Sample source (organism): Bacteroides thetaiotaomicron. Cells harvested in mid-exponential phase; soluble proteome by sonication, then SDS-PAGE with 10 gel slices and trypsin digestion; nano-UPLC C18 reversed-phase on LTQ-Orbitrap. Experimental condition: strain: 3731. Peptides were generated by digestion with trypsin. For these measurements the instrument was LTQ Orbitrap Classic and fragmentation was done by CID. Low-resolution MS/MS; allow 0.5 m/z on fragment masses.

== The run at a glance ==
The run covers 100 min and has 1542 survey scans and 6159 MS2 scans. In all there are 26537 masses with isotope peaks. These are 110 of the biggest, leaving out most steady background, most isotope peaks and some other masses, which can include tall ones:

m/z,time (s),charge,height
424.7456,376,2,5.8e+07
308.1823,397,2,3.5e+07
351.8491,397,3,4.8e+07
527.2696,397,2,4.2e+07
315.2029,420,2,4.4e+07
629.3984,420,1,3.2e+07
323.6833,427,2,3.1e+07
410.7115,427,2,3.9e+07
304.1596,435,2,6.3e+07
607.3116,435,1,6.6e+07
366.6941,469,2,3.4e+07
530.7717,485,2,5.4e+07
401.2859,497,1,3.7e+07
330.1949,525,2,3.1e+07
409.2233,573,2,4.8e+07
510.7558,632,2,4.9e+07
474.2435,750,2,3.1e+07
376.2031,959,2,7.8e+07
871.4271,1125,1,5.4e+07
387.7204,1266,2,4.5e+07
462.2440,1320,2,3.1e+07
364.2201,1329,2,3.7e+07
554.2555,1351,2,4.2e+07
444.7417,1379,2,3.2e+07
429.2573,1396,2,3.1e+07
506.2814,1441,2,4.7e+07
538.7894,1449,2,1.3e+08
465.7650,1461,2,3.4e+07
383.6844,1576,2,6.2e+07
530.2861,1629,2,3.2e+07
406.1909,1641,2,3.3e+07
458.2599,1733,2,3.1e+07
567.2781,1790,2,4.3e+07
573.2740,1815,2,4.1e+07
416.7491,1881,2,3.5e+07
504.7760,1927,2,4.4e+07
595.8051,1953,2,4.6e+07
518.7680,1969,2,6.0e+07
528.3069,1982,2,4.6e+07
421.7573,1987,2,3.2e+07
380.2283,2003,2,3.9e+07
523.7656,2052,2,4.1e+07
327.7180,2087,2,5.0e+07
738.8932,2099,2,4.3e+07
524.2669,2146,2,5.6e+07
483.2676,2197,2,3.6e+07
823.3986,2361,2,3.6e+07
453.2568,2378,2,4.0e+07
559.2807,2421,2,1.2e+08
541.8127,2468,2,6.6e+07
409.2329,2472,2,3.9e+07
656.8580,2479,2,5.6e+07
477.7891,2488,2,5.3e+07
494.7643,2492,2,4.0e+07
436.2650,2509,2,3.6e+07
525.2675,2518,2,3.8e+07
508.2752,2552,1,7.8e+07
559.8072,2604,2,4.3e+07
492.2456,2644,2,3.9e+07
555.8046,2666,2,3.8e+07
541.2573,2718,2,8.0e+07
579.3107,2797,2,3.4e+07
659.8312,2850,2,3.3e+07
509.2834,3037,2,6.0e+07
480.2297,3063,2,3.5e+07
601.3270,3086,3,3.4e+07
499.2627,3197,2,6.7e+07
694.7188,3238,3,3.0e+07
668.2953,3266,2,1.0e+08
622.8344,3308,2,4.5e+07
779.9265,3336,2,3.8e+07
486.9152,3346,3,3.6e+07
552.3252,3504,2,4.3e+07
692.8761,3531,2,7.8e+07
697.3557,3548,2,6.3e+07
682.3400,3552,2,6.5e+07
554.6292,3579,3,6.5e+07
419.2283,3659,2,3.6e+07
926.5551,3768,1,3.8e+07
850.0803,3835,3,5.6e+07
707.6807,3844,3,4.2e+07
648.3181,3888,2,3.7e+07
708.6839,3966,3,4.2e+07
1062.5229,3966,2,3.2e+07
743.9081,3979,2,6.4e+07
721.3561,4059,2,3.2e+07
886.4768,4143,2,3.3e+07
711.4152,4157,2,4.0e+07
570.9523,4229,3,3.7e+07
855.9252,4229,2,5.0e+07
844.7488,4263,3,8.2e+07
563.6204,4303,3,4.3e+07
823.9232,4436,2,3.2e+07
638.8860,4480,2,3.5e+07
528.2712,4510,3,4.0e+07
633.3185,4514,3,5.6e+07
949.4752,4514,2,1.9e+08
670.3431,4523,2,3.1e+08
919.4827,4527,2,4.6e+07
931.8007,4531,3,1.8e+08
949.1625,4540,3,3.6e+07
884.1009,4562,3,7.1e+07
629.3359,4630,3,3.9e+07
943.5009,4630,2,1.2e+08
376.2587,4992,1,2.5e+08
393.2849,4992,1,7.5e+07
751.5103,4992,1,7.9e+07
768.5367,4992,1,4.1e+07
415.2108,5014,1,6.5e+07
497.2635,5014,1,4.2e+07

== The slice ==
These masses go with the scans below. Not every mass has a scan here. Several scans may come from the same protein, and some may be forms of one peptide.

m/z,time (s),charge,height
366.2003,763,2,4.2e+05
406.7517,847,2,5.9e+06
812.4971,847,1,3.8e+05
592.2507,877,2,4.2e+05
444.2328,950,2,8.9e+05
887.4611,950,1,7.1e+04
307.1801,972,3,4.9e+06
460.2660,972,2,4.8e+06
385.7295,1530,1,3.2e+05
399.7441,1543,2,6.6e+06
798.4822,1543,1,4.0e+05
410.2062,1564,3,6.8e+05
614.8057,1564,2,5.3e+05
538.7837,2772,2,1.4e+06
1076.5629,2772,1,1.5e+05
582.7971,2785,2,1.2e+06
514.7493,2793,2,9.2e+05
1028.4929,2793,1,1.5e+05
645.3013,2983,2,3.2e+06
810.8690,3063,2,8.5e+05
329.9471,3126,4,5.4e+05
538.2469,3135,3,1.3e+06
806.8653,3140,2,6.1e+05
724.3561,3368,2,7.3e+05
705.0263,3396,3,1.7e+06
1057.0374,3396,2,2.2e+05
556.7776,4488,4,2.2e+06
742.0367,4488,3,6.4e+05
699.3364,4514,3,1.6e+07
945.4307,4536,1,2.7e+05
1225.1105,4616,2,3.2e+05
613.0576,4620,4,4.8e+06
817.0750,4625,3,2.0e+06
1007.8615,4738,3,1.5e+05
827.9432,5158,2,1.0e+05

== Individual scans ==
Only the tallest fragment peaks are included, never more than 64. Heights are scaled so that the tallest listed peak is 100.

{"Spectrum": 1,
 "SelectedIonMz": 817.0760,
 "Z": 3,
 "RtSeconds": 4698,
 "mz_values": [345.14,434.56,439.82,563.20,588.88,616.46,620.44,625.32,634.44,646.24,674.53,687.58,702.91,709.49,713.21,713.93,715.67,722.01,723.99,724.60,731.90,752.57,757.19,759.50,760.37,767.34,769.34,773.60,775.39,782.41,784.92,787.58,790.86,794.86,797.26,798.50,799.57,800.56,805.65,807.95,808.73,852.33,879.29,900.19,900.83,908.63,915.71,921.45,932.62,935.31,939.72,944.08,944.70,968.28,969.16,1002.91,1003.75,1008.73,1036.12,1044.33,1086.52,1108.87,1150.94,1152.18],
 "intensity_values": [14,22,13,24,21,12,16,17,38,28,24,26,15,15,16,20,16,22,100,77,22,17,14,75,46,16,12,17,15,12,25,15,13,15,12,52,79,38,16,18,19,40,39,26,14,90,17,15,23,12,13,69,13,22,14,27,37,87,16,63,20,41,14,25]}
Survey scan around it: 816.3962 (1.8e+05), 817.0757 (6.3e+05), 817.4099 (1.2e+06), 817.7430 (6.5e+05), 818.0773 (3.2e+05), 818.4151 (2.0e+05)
Ions assigned:
- 563.20: y5
- 634.44: y6 +A
- 932.62: y9 +NAL
- 1003.75: y10 +A
- 787.58: y16(2+)
- 798.50: y24(3+)
- 646.24: b13(2+)
- 674.53: b14(2+) +G
- 723.99: b15(2+) +V
- 759.50: b16(2+) +A
- 852.33: b18(2+) +NA
- 908.63: b19(2+) +L
- 944.08: b20(2+) +A
- 1008.73: b21(2+) +E
- 1044.33: b22(2+) +A
- 1108.87: b23(2+) +E
- 616.46: y6-H2O
- 1152.18: b24(2+) or y23-H2O(2+)
Best hit: GAGVHHVAFAVEDGVANALAEAESK
Assignment confidence: 99%

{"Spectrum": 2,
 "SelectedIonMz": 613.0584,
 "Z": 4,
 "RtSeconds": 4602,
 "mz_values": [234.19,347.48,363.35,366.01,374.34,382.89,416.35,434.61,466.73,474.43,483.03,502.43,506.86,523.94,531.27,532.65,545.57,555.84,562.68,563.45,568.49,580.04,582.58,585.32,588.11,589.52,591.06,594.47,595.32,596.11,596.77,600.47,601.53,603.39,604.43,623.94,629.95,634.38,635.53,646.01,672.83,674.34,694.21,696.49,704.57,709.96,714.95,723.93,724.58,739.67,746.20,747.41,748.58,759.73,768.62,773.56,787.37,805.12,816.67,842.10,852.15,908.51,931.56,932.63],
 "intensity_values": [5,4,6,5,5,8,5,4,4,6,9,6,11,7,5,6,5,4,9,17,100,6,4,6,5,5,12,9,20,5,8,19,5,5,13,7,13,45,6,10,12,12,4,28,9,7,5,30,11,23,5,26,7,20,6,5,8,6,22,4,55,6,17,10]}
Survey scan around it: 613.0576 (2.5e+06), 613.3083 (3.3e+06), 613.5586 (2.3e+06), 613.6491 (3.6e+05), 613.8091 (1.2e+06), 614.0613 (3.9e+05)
Same neutral mass as scan 1, in a different charge state, but 2 min earlier. Shared peaks include scan 1's b14(2+), b15(2+), b16(2+), b18(2+), b19(2+), y5, y6 and y16(2+).
Ions assigned:
- 234.19: y2 +SK
- 363.35: y3 +E
- 563.45: y5 +EA
- 634.38: y6 +A
- 747.41: y7 +L
- 787.37: y16(2+)
- 646.01: b13(2+)
- 674.34: b14(2+) +G
- 723.93: b15(2+) +V
- 759.73: b16(2+) +A
- 506.86: b16(3+)
- 816.67: b17(2+) +N
- 852.15: b18(2+) +A
- 568.49: b18(3+)
- 908.51: b19(2+) +L
- 672.83: b21(3+) +AE
- 739.67: b23(3+) +AE
- 416.35: y4-H2O
- 635.53: y6+i
- 748.58: y7+i
Best hit: GAGVHHVAFAVEDGVANALAEAESK
Assignment confidence: 99%

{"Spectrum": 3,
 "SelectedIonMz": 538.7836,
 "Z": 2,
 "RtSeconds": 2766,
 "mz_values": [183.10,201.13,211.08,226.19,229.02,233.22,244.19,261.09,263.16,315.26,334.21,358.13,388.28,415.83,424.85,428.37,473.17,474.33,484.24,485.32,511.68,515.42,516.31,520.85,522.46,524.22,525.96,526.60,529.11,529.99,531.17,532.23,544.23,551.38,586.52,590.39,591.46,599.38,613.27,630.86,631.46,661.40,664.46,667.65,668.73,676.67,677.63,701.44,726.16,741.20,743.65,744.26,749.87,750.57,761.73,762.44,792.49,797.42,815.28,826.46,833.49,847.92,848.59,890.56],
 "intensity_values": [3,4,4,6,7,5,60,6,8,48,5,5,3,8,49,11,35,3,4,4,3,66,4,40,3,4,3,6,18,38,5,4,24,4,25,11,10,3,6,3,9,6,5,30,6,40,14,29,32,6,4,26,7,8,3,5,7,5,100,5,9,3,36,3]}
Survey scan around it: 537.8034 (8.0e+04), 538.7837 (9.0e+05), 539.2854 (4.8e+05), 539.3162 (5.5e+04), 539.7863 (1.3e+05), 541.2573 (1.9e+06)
Ions assigned:
- 244.19: y2 +PK
- 315.26: y3 +A
- 428.37: y4 +L
- 515.42: y5 +S
- 586.52: y6 +A
- 701.44: y7 +D
- 848.59: y8 +F
- 424.85: y8(2+)
- 762.44: b7
- 833.49: b8 +A
- 226.19: y2-H2O
- 211.08: b2-H2O
- 544.23: b5-H2O
- 631.46: b6-H2O
- 201.13: a2
- 529.99: parent-H2O(2+)
- 516.31: y5+i
Best hit: EVFDASLAPK
Assignment confidence: 99%

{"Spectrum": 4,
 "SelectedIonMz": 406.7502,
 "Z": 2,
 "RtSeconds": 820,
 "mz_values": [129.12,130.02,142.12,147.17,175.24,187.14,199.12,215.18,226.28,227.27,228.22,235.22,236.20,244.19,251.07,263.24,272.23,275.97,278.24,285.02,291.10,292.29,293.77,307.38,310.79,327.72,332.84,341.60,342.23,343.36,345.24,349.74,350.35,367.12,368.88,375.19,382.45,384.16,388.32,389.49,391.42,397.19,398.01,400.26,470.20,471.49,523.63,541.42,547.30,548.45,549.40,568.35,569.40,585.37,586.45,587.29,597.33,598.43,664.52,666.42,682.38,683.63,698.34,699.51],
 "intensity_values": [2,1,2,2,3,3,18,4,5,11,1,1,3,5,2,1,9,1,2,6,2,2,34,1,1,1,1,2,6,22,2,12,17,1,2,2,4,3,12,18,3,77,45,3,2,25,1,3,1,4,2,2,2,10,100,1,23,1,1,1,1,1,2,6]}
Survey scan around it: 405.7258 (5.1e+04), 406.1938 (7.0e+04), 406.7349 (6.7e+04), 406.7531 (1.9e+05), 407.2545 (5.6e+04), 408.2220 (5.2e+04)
Ions assigned:
- 175.24: y1 +R
- 272.23: y2 +P
- 343.36: y3 +A
- 471.49: y4 +K
- 586.45: y5 +D
- 293.77: y5(2+)
- 699.51: y6 +I
- 350.35: y6(2+)
- 227.27: b2 +LI
- 342.23: b3 +D
- 541.42: b5 +KA
- 568.35: y5-H2O
- 199.12: a2
- 587.29: y5+i
Best hit: LIDKAPR
Assignment confidence: 90%

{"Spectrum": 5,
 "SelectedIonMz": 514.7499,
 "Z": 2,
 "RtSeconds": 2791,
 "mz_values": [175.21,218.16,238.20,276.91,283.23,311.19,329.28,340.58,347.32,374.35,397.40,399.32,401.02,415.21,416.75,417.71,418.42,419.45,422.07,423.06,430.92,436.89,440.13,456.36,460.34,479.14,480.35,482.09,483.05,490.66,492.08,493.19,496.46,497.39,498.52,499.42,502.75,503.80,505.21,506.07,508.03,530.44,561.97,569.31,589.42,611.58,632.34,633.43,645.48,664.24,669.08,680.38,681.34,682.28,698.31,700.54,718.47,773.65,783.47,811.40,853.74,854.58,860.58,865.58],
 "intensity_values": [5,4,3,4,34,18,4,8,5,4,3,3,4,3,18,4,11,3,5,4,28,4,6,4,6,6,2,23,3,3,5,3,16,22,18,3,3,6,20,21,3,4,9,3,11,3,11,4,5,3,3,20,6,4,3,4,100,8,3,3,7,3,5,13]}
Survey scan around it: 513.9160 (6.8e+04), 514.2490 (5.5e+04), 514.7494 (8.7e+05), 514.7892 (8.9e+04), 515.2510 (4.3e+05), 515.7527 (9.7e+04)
Ions assigned:
- 218.16: y2 +AK
- 347.32: y3 +E
- 460.34: y4 +L
- 589.42: y5 +E
- 718.47: y6 +E
- 865.58: y7 +F
- 311.19: b2 +YF
- 569.31: b4 +EE
- 811.40: b6 +LE
- 329.28: y3-H2O
- 283.23: a2
- 783.47: a6
- 506.07: parent-H2O(2+)
Best hit: YFEELEAK
Assignment confidence: 99%

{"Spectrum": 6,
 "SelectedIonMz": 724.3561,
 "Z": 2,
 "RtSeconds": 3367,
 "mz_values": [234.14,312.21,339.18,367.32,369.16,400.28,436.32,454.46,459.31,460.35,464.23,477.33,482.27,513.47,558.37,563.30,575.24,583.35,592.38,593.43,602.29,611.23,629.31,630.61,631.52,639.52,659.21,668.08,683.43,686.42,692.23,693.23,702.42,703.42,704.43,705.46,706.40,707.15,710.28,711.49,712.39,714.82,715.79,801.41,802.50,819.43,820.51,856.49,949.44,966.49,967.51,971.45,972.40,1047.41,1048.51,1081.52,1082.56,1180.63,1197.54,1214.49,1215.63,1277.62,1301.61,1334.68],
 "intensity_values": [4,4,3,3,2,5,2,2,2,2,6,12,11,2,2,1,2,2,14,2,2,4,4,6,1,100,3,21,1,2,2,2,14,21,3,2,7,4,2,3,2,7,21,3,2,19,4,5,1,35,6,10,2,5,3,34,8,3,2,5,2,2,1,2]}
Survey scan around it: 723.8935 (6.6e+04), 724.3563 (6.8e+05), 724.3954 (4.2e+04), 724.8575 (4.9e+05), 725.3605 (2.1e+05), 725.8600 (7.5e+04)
Ions assigned:
- 234.14: y2 +SK
- 477.33: y4 +NE
- 592.38: y5 +D
- 819.43: y7 +VQ
- 966.49: y8 +F
- 1081.52: y9 +D
- 1180.63: y10 +V
- 639.52: y11(2+) +P
- 668.08: y12(2+) +G
- 367.32: b4
- 482.27: b5 +D
- 629.31: b6 +F
- 856.49: b8 +VQ
- 971.45: b9 +D
- 1214.49: b11 +NE
- 1301.61: b12 +S
- 702.42: y6-H2O
- 703.42: y6-NH3
- 801.41: y7-H2O
- 464.23: b5-H2O
- 611.23: b6-H2O
- 710.28: b7-H2O
- 1197.54: b11-NH3
- 339.18: a4
- 593.43: y5+i
- 704.43: y6-NH3+i
- 820.51: y7+i
- 967.51: y8+i
- 972.40: b9+i
- 1082.56: y9+i
- 1215.63: b11+i
Best hit: IGPVDFVQDNESK
Assignment confidence: 99%

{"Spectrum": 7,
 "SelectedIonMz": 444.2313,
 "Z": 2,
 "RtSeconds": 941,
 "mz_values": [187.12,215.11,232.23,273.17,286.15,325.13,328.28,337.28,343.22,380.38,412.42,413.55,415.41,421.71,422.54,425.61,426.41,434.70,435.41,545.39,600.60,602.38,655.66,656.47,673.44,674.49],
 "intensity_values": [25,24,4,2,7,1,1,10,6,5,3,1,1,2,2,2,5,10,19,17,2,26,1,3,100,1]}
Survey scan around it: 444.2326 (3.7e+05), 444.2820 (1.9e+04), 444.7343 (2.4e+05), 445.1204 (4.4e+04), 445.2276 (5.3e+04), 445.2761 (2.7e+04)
Ions assigned:
- 232.23: y2 +GR
- 545.39: y5 +PTN[+0.9840]
- 602.38: y6 +G
- 673.44: y7 +A
- 337.28: y7(2+)
- 286.15: b3 +TLA
- 343.22: b4 +G
- 187.12: a2
- 412.42: a5
- 215.11: b2 or y2-NH3
- 435.41: parent-H2O(2+)
- 674.49: y7+i
Best hit: TLAGPTN[+0.9840]GR
Assignment confidence: 95%

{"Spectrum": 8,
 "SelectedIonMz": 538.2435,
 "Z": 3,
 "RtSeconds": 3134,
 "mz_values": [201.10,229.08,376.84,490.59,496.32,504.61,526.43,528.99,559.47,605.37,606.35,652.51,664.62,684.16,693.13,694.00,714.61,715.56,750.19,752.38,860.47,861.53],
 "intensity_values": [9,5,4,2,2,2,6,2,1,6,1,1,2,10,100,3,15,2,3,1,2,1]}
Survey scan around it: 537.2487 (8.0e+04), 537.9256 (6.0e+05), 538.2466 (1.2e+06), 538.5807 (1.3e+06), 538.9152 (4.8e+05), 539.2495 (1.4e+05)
Ions assigned:
- 693.13: y12(2+)
- 229.08: b2 +DI
- 201.10: a2
- 684.16: y12-H2O(2+) or y12-NH3(2+)
Best hit: DIGYHFPDTAGEYK
Assignment confidence: 90%

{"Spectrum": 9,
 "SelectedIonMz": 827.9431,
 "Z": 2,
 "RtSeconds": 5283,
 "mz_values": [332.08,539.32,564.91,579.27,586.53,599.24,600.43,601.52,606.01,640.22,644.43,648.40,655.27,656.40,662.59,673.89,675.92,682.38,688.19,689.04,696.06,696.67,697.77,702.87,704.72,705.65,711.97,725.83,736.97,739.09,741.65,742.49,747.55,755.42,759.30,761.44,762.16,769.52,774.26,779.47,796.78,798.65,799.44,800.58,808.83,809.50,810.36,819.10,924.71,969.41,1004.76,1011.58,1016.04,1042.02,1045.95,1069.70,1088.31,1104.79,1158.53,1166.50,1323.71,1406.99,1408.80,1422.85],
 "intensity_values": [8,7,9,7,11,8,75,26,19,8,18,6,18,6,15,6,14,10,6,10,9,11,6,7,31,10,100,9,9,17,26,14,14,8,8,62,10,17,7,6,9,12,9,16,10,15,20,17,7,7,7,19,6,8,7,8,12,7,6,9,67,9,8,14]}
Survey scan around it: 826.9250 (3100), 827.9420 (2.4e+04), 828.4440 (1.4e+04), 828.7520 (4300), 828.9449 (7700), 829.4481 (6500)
Ions assigned:
- 332.08: y3 +VVD
- 809.50: y7
- 1011.58: y9 +SD
- 1158.53: y10 +F
- 644.43: b6
- 606.01: b11(2+)
- 1323.71: b12 +I
- 662.59: b12(2+)
- 1422.85: b13 +V
- 711.97: b13(2+)
- 761.44: b14(2+) +V
- 819.10: parent-H2O(2+)
Best hit: LGLNVFSDNHLIVVD
Assignment confidence: 99%

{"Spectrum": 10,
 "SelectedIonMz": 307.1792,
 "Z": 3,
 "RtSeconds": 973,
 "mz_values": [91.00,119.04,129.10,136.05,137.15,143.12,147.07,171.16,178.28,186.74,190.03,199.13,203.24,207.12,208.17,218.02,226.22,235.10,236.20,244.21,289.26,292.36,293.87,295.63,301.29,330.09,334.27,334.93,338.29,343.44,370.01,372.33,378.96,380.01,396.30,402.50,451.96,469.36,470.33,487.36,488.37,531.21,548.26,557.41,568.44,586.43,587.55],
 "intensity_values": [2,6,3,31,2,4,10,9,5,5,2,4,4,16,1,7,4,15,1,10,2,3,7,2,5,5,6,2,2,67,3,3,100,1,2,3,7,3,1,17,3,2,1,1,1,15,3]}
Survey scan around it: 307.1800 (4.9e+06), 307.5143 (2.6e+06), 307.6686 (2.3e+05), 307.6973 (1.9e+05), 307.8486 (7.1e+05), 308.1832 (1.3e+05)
Ions assigned:
- 147.07: y1 +K
- 244.21: y2 +P
- 372.33: y3 +K
- 186.74: y3(2+)
- 487.36: y4 +D
- 586.43: y5 +V
- 293.87: y5(2+)
- 343.44: y6(2+) +V
- 378.96: y7(2+) +A
- 235.10: b2 +YA
- 334.27: b3 +V
- 129.10: y1-H2O
- 226.22: y2-H2O
- 469.36: y4-H2O
- 207.12: a2
- 136.05: Imm-Y
- 470.33: y4-H2O+i
- 488.37: y4+i
- 587.55: y5+i
Best hit: YAVVDKPK
Assignment confidence: 99%

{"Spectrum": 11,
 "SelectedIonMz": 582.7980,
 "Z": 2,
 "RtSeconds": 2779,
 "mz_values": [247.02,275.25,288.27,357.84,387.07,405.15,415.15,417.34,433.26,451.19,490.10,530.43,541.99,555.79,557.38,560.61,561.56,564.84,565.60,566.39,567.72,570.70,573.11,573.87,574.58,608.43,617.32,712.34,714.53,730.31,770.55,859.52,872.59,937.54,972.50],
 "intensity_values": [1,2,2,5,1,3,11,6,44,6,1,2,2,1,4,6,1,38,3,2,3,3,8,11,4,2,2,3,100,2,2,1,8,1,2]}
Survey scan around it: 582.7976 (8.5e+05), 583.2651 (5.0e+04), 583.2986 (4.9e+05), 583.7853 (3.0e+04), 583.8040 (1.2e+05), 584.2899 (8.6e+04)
Ions assigned:
- 288.27: y2 +LR
- 417.34: y3 +E
- 714.53: y6 +PSI
- 357.84: y6(2+)
- 872.59: y8 +GT
- 451.19: b4
- 433.26: b4-H2O
- 730.31: b7-H2O
- 972.50: b9-H2O
- 573.87: parent-H2O(2+)
Best hit: EYGTPSIELR
Assignment confidence: 99%

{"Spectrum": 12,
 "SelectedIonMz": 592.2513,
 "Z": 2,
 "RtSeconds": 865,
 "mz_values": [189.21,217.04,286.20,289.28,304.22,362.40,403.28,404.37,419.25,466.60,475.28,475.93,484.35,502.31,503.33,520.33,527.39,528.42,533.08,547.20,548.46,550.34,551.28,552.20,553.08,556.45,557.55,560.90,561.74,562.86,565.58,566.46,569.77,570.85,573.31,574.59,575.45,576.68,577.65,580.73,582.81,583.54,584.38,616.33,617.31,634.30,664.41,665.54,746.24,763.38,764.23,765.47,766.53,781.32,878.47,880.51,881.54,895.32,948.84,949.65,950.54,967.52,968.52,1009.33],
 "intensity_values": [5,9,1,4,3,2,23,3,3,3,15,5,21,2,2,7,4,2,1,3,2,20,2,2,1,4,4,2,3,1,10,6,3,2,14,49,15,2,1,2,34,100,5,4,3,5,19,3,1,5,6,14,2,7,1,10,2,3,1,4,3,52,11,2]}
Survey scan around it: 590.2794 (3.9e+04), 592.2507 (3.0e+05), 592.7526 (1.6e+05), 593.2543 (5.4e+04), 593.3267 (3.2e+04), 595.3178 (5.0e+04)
Ions assigned:
- 289.28: y2 +NR
- 403.28: y3 +N
- 550.34: y4 +F
- 664.41: y5 +N
- 765.47: y6 +T
- 880.51: y7 +D
- 967.52: y8 +S
- 484.35: y8(2+)
- 217.04: b2 +SE
- 304.22: b3 +S
- 419.25: b4 +D
- 520.33: b5 +T
- 634.30: b6 +N
- 781.32: b7 +F
- 895.32: b8 +N
- 475.28: y8-H2O(2+)
- 286.20: b3-H2O
- 502.31: b5-H2O
- 616.33: b6-H2O
- 763.38: b7-H2O
- 189.21: a2
- 583.54: parent-H2O(2+)
- 404.37: y3+i
- 551.28: y4+i
- 665.54: y5+i
- 766.53: y6+i
- 881.54: y7+i
- 968.52: y8+i
Best hit: SESDTNFNNR
Assignment confidence: 99%

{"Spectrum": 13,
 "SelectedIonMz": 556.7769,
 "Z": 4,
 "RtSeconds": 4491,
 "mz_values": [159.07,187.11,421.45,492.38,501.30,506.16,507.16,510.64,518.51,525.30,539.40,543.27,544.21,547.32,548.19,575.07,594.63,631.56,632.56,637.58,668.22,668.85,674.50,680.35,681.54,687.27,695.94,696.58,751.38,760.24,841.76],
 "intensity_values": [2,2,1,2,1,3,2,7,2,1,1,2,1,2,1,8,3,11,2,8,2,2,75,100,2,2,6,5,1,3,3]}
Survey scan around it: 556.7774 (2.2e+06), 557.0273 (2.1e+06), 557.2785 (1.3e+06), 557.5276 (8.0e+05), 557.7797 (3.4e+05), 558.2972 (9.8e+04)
Ions assigned:
- 518.51: y8(2+)
- 575.07: y9(2+) +I
- 631.56: y10(2+) +L
- 695.94: y11(2+) +E
- 760.24: y12(2+) +Q
- 841.76: y13(2+) +Y
- 594.63: y14(3+) +V
- 637.58: y15(3+) +E
- 680.35: y16(3+) +Q
- 187.11: b2 +SV
- 543.27: b5 +QEV
- 674.50: y16-H2O(3+) or y16-NH3(3+)
- 544.21: b5+i
Best hit: SVQEVYQELIEDMKNDRK
Assignment confidence: 99%

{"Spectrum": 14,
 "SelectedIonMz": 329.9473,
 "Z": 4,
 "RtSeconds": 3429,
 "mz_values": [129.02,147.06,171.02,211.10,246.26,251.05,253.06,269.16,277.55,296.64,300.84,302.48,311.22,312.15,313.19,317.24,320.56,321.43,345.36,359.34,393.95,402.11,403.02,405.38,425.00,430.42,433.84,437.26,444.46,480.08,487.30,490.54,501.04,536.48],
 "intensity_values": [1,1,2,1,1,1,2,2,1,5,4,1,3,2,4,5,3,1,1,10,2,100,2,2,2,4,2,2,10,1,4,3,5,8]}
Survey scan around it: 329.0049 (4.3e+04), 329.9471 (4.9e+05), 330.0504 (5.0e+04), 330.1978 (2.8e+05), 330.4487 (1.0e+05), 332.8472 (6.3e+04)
Ions assigned:
- 317.24: y3 +AVK
- 430.42: y4 +I
- 487.30: y5 +G
- 300.84: y6(2+) +L
- 490.54: y9(2+) +IEH
- 402.11: y11(3+) +SH
- 359.34: b6(2+)
- 444.46: b8(2+) +LG
- 501.04: b9(2+) +I
- 536.48: b10(2+) +A
Best hit: ISHIEHLGIAVK
Assignment confidence: 99%

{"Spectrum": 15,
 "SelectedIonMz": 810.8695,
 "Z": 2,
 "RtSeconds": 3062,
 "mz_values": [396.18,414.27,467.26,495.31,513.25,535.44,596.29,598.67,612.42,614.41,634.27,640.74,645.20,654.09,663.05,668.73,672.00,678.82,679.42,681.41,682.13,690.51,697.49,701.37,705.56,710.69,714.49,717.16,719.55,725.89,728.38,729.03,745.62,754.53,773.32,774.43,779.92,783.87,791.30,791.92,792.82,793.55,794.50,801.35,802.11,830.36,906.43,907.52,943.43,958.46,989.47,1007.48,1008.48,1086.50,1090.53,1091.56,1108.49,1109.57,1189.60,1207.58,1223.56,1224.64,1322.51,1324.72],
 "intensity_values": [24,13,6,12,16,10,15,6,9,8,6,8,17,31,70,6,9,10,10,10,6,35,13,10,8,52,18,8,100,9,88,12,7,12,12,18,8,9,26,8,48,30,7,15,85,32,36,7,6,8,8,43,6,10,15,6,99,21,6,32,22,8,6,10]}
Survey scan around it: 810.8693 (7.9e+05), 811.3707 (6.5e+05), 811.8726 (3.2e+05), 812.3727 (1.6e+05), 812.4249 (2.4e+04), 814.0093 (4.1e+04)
Ions assigned: no ion series assigned
Best hit: unknown

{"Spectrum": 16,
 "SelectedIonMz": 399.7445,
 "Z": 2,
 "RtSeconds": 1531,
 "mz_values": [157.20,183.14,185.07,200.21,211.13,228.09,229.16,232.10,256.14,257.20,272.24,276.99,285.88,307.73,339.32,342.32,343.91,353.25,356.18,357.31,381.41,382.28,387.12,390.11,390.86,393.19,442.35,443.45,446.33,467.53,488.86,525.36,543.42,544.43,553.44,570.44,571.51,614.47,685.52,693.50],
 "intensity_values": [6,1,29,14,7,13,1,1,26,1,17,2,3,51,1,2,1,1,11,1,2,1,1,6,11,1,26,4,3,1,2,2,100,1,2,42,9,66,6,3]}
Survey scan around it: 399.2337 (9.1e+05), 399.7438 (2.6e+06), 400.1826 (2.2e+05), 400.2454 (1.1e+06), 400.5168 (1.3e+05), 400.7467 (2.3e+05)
Ions assigned:
- 446.33: y4
- 543.42: y5 +P
- 272.24: y5(2+)
- 614.47: y6 +A
- 307.73: y6(2+)
- 685.52: y7 +A
- 185.07: b2 +LA
- 256.14: b3 +A
- 228.09: a3
- 390.86: parent-H2O(2+)
- 544.43: y5+i
Best hit: LAAPGTIR
Assignment confidence: 99%

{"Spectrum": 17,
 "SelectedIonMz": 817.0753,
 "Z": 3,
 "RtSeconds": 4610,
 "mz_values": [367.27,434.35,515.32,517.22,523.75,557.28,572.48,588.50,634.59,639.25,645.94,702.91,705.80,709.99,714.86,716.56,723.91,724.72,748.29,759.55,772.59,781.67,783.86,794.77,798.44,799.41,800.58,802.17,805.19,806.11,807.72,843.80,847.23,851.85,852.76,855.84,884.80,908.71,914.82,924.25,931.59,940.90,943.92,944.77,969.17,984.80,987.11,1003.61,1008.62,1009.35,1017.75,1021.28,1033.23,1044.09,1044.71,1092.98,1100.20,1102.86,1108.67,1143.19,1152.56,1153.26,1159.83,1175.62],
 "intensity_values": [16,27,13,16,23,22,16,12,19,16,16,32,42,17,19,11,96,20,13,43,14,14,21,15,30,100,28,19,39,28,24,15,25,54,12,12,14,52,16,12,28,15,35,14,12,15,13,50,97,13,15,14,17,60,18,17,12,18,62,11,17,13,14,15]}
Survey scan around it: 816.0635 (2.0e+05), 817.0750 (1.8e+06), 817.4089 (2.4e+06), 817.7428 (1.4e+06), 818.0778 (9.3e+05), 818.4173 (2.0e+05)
The same neutral mass as scan 2, at another charge and at about the same time. Shared peaks include scan 2's b13(2+), b15(2+), b16(2+), b18(2+) and b19(2+).
Ions assigned:
- 434.35: y4
- 1003.61: y10
- 523.75: b11(2+)
- 1175.62: b12 +E
- 588.50: b12(2+)
- 645.94: b13(2+) +D
- 723.91: b15(2+) +GV
- 759.55: b16(2+) +A
- 851.85: b18(2+) +NA
- 908.71: b19(2+) +L
- 943.92: b20(2+) +A
- 1008.62: b21(2+) +E
- 1044.09: b22(2+) +A
- 1108.67: b23(2+) +E
Best hit: GAGVHHVAFAVEDGVANALAEAESK
Assignment confidence: 99%

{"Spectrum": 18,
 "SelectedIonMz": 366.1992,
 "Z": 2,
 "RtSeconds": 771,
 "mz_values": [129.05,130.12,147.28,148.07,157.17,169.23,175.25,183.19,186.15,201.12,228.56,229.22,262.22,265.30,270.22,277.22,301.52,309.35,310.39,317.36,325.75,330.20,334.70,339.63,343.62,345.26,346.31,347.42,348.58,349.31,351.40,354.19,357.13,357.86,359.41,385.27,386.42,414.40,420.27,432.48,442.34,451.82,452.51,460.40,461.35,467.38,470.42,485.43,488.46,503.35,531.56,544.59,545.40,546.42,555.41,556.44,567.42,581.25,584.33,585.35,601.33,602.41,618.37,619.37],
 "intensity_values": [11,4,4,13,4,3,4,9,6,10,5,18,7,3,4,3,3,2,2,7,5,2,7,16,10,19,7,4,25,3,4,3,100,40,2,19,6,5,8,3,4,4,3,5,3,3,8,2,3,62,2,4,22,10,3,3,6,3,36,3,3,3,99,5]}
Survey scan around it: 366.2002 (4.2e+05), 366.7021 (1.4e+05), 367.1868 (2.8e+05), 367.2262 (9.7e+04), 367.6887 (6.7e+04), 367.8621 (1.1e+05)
Ions assigned:
- 147.28: y1 +K
- 262.22: y2 +D
- 488.46: y4 +II
- 545.40: y5 +G
- 602.41: y6 +G
- 470.42: b5
- 129.05: y1-H2O
- 567.42: b6-H2O
- 546.42: y5+i
Best hit: EGGIIDK
Assignment confidence: 85%

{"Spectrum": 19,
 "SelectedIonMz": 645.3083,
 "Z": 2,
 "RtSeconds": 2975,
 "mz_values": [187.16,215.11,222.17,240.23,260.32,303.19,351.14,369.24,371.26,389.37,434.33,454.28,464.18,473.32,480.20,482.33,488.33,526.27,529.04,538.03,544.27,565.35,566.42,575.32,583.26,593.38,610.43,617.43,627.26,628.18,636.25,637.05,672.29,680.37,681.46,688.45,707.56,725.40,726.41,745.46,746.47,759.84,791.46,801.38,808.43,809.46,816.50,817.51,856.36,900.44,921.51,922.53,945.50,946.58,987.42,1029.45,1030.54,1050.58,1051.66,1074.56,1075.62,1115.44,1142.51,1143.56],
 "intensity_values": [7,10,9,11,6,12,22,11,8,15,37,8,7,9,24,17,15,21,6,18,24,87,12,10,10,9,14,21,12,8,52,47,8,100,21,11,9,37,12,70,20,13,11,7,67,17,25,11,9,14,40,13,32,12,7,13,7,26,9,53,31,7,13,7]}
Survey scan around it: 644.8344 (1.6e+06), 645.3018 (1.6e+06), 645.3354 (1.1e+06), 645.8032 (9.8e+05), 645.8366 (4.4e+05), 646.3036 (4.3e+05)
Ions assigned:
- 565.35: y4
- 680.37: y5 +D
- 921.51: y7 +QI
- 1050.58: y8 +E
- 240.23: b2 +[-17.0265]-QQ
- 369.24: b3 +E
- 610.43: b5 +QI
- 725.40: b6 +D
- 1115.44: b9 +LNY
- 434.33: y3-H2O
- 222.17: b2-H2O
- 351.14: b3-H2O
- 480.20: b4-NH3
- 593.38: b5-NH3
- 636.25: parent-H2O(2+)
- 566.42: y4+i
- 681.46: y5+i
- 726.41: b6+i
- 922.53: y7+i
- 1051.66: y8+i
Best hit: [-17.0265]-QQEQIDLNYR
Assignment confidence: 40%
Other candidates: [-17.0265]-QQEIQDLNYR (confidence 20%)
The order of two neighbouring residues is in doubt.

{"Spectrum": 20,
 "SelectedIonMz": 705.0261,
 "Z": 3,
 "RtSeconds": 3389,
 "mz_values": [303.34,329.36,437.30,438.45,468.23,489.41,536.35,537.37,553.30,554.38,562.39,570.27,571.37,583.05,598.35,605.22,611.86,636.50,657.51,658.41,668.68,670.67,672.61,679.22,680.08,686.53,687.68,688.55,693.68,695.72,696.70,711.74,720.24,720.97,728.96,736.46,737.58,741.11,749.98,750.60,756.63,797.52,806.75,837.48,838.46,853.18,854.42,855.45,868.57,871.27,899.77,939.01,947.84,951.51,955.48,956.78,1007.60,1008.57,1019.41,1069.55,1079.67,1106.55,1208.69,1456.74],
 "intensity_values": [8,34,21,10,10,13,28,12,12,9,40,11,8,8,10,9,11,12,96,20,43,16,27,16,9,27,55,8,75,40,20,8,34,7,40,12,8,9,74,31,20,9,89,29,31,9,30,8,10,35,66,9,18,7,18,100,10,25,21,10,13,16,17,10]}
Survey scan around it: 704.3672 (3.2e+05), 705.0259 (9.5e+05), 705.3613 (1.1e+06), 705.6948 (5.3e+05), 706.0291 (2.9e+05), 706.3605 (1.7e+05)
Ions assigned:
- 489.41: y5
- 657.51: y7 +PA
- 329.36: y7(2+)
- 756.63: y8 +V
- 562.39: y11(2+) +HTE
- 611.86: y12(2+) +V
- 668.68: y13(2+) +L
- 749.98: y14(2+) +Y
- 806.75: y15(2+) +I
- 871.27: y16(2+) +E
- 899.77: y17(2+) +G
- 956.78: y18(2+) +N
- 679.22: b12(2+)
- 1456.74: b13 +V
- 728.96: b13(2+)
- 1106.55: y11-NH3
- 553.30: y11-H2O(2+)
- 741.11: y14-H2O(2+)
- 797.52: y15-H2O(2+)
- 658.41: y7+i
Best hit: SNNGEIYLVHTEVPASLGGR
Assignment confidence: 99%

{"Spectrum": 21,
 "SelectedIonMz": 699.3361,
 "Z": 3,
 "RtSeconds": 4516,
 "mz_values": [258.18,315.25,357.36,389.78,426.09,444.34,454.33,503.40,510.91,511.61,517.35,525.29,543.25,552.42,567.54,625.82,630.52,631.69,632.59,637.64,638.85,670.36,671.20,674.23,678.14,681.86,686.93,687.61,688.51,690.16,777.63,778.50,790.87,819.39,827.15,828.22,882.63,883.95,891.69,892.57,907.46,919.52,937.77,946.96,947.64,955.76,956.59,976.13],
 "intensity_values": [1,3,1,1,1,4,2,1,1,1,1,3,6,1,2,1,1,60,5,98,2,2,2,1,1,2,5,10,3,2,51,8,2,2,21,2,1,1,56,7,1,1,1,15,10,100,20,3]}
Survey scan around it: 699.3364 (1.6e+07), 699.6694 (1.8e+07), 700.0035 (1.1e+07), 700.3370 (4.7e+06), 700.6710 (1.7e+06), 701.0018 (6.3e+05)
Compared with scan 13, the neutral mass is about 128.09 Da lighter. Recurring here: scan 13's b5. Moved by the same mass, divided by the ion's charge: scan 13's y8(2+) to 454.33 (y7(2+) here), y13(2+) to 777.63 (y12(2+) here), y16(3+) to 637.64 (y15(3+) here).
Ions assigned:
- 454.33: y7(2+)
- 777.63: y12(2+)
- 827.15: y13(2+) +V
- 891.69: y14(2+) +E
- 955.76: y15(2+) +Q
- 637.64: y15(3+)
- 315.25: b3 +SVQ
- 444.34: b4 +E
- 543.25: b5 +V
- 686.93: y11-H2O(2+)
- 525.29: b5-H2O
- 631.69: y10(2+) or y15-H2O(3+)
Best hit: SVQEVYQELIEDMKNDR
Assignment confidence: 99%

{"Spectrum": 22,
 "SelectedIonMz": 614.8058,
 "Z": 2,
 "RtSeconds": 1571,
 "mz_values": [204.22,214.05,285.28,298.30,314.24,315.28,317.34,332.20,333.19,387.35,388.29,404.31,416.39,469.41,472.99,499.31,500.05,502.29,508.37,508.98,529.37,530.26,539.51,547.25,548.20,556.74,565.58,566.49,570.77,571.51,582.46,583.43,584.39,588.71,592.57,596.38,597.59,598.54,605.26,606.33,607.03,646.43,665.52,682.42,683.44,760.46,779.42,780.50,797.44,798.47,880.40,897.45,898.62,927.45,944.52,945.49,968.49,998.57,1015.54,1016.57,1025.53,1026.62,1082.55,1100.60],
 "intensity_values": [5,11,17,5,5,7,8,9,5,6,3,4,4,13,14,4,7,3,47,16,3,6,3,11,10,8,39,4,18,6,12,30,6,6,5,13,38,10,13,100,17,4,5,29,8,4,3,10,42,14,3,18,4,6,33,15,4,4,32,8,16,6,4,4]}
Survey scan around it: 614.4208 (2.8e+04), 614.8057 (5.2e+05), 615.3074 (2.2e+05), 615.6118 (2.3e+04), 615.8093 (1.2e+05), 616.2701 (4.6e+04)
Ions assigned:
- 204.22: y2 +GK
- 332.20: y3 +Q
- 469.41: y4 +H
- 583.43: y5 +N
- 682.42: y6 +V
- 797.44: y7 +D
- 944.52: y8 +F
- 472.99: y8(2+)
- 1015.54: y9 +A
- 508.37: y9(2+)
- 565.58: y10(2+) +N
- 214.05: b2 +VN
- 285.28: b3 +A
- 547.25: b5 +FD
- 646.43: b6 +V
- 760.46: b7 +N
- 897.45: b8 +H
- 1025.53: b9 +Q
- 1082.55: b10 +G
- 314.24: y3-H2O
- 315.28: y3-NH3
- 779.42: y7-H2O
- 780.50: y7-NH3
- 927.45: y8-NH3
- 998.57: y9-NH3
- 529.37: b5-H2O
- 530.26: b5-NH3
- 880.40: b8-NH3
- 404.31: a4
- 584.39: y5+i
- 683.44: y6+i
- 798.47: y7+i
- 898.62: b8+i
- 945.49: y8+i
- 1016.57: y9+i
- 1026.62: b9+i
Best hit: VNAFDVNHQGK
Assignment confidence: 99%

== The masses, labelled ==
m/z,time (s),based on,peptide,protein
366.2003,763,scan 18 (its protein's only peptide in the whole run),EGGIIDK,rnr (rests on one peptide)
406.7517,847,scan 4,LIDKAPR,mce
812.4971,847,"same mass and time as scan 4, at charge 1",LIDKAPR,mce
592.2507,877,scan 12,SESDTNFNNR,glsA
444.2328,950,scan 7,TLAGPTN[+0.9840]GR,ndk
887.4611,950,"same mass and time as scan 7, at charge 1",TLAGPTN[+0.9840]GR,ndk
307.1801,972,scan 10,YAVVDKPK,Fumarate reductase (A0A0P0ENZ9)
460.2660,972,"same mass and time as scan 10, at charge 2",YAVVDKPK,Fumarate reductase (A0A0P0ENZ9)
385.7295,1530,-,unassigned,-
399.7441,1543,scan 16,LAAPGTIR,ndk
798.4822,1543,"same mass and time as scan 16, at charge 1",LAAPGTIR,ndk
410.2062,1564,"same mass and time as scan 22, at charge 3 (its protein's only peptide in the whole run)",VNAFDVNHQGK,DUF4783 domain-containing protein (A0A0P0FLB3) (rests on one peptide)
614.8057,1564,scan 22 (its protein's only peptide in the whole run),VNAFDVNHQGK,DUF4783 domain-containing protein (A0A0P0FLB3) (rests on one peptide)
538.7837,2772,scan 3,EVFDASLAPK,glsA
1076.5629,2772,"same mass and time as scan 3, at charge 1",EVFDASLAPK,glsA
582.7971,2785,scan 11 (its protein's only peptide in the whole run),EYGTPSIELR,Uncharacterized protein (A0A6I0Q7A6) (rests on one peptide)
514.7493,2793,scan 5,YFEELEAK,Peptidyl-prolyl cis-trans isomerase (A0A174SLF1)
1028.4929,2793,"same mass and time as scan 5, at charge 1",YFEELEAK,Peptidyl-prolyl cis-trans isomerase (A0A174SLF1)
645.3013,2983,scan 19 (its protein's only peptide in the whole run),[-17.0265]-QQEQIDLNYR (only a guess),"Tape measure protein (A0AB38U932), if the peptide is right (rests on one peptide)"
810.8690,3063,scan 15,unassigned,-
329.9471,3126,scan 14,ISHIEHLGIAVK,mce
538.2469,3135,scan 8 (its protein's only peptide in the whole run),DIGYHFPDTAGEYK,ispF (rests on one peptide)
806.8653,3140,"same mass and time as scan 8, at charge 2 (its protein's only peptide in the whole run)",DIGYHFPDTAGEYK,ispF (rests on one peptide)
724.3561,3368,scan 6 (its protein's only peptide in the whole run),IGPVDFVQDNESK,"dTDP-4-dehydrorhamnose 3,5-epimerase (A0A174R5B9) (rests on one peptide)"
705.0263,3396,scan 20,SNNGEIYLVHTEVPASLGGR,N-acetyltransferase (A0A174LWC5)
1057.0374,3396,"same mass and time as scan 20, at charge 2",SNNGEIYLVHTEVPASLGGR,N-acetyltransferase (A0A174LWC5)
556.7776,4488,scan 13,SVQEVYQELIEDMKNDRK,Uncharacterized protein (A0A6A2JKC0)
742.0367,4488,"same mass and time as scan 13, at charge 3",SVQEVYQELIEDMKNDRK,Uncharacterized protein (A0A6A2JKC0)
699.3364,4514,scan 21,SVQEVYQELIEDMKNDR,Uncharacterized protein (A0A6A2JKC0)
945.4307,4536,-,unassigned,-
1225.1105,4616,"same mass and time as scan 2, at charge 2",GAGVHHVAFAVEDGVANALAEAESK,mce
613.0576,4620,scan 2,GAGVHHVAFAVEDGVANALAEAESK,mce
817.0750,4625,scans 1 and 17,GAGVHHVAFAVEDGVANALAEAESK,mce
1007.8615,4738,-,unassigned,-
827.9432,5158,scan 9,LGLNVFSDNHLIVVD,glsA

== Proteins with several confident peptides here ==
- Scans 1, 2, 4, 14 and 17: 3 peptides of Lactoylglutathione lyase and-like protein (mce, A0A0P0ES94). These scans cover residues 3-14, 74-98 and 102-108 of its 134 residues.
- Scans 3, 9 and 12: 3 peptides of Glutaminase (glsA, Q8A4M8). These scans cover residues 164-173, 228-237 and 307-321 of its 321 residues.
- Scans 7 and 16: 2 peptides of nucleoside-diphosphate kinase (ndk, A0A0P0F5Q1). These scans cover residues 87-103 of its 154 residues.
- Scans 13 and 21: 2 peptides of Uncharacterized protein (GAN91_24075, A0A6A2JKC0). These scans cover residues 38-55 of its 114 residues.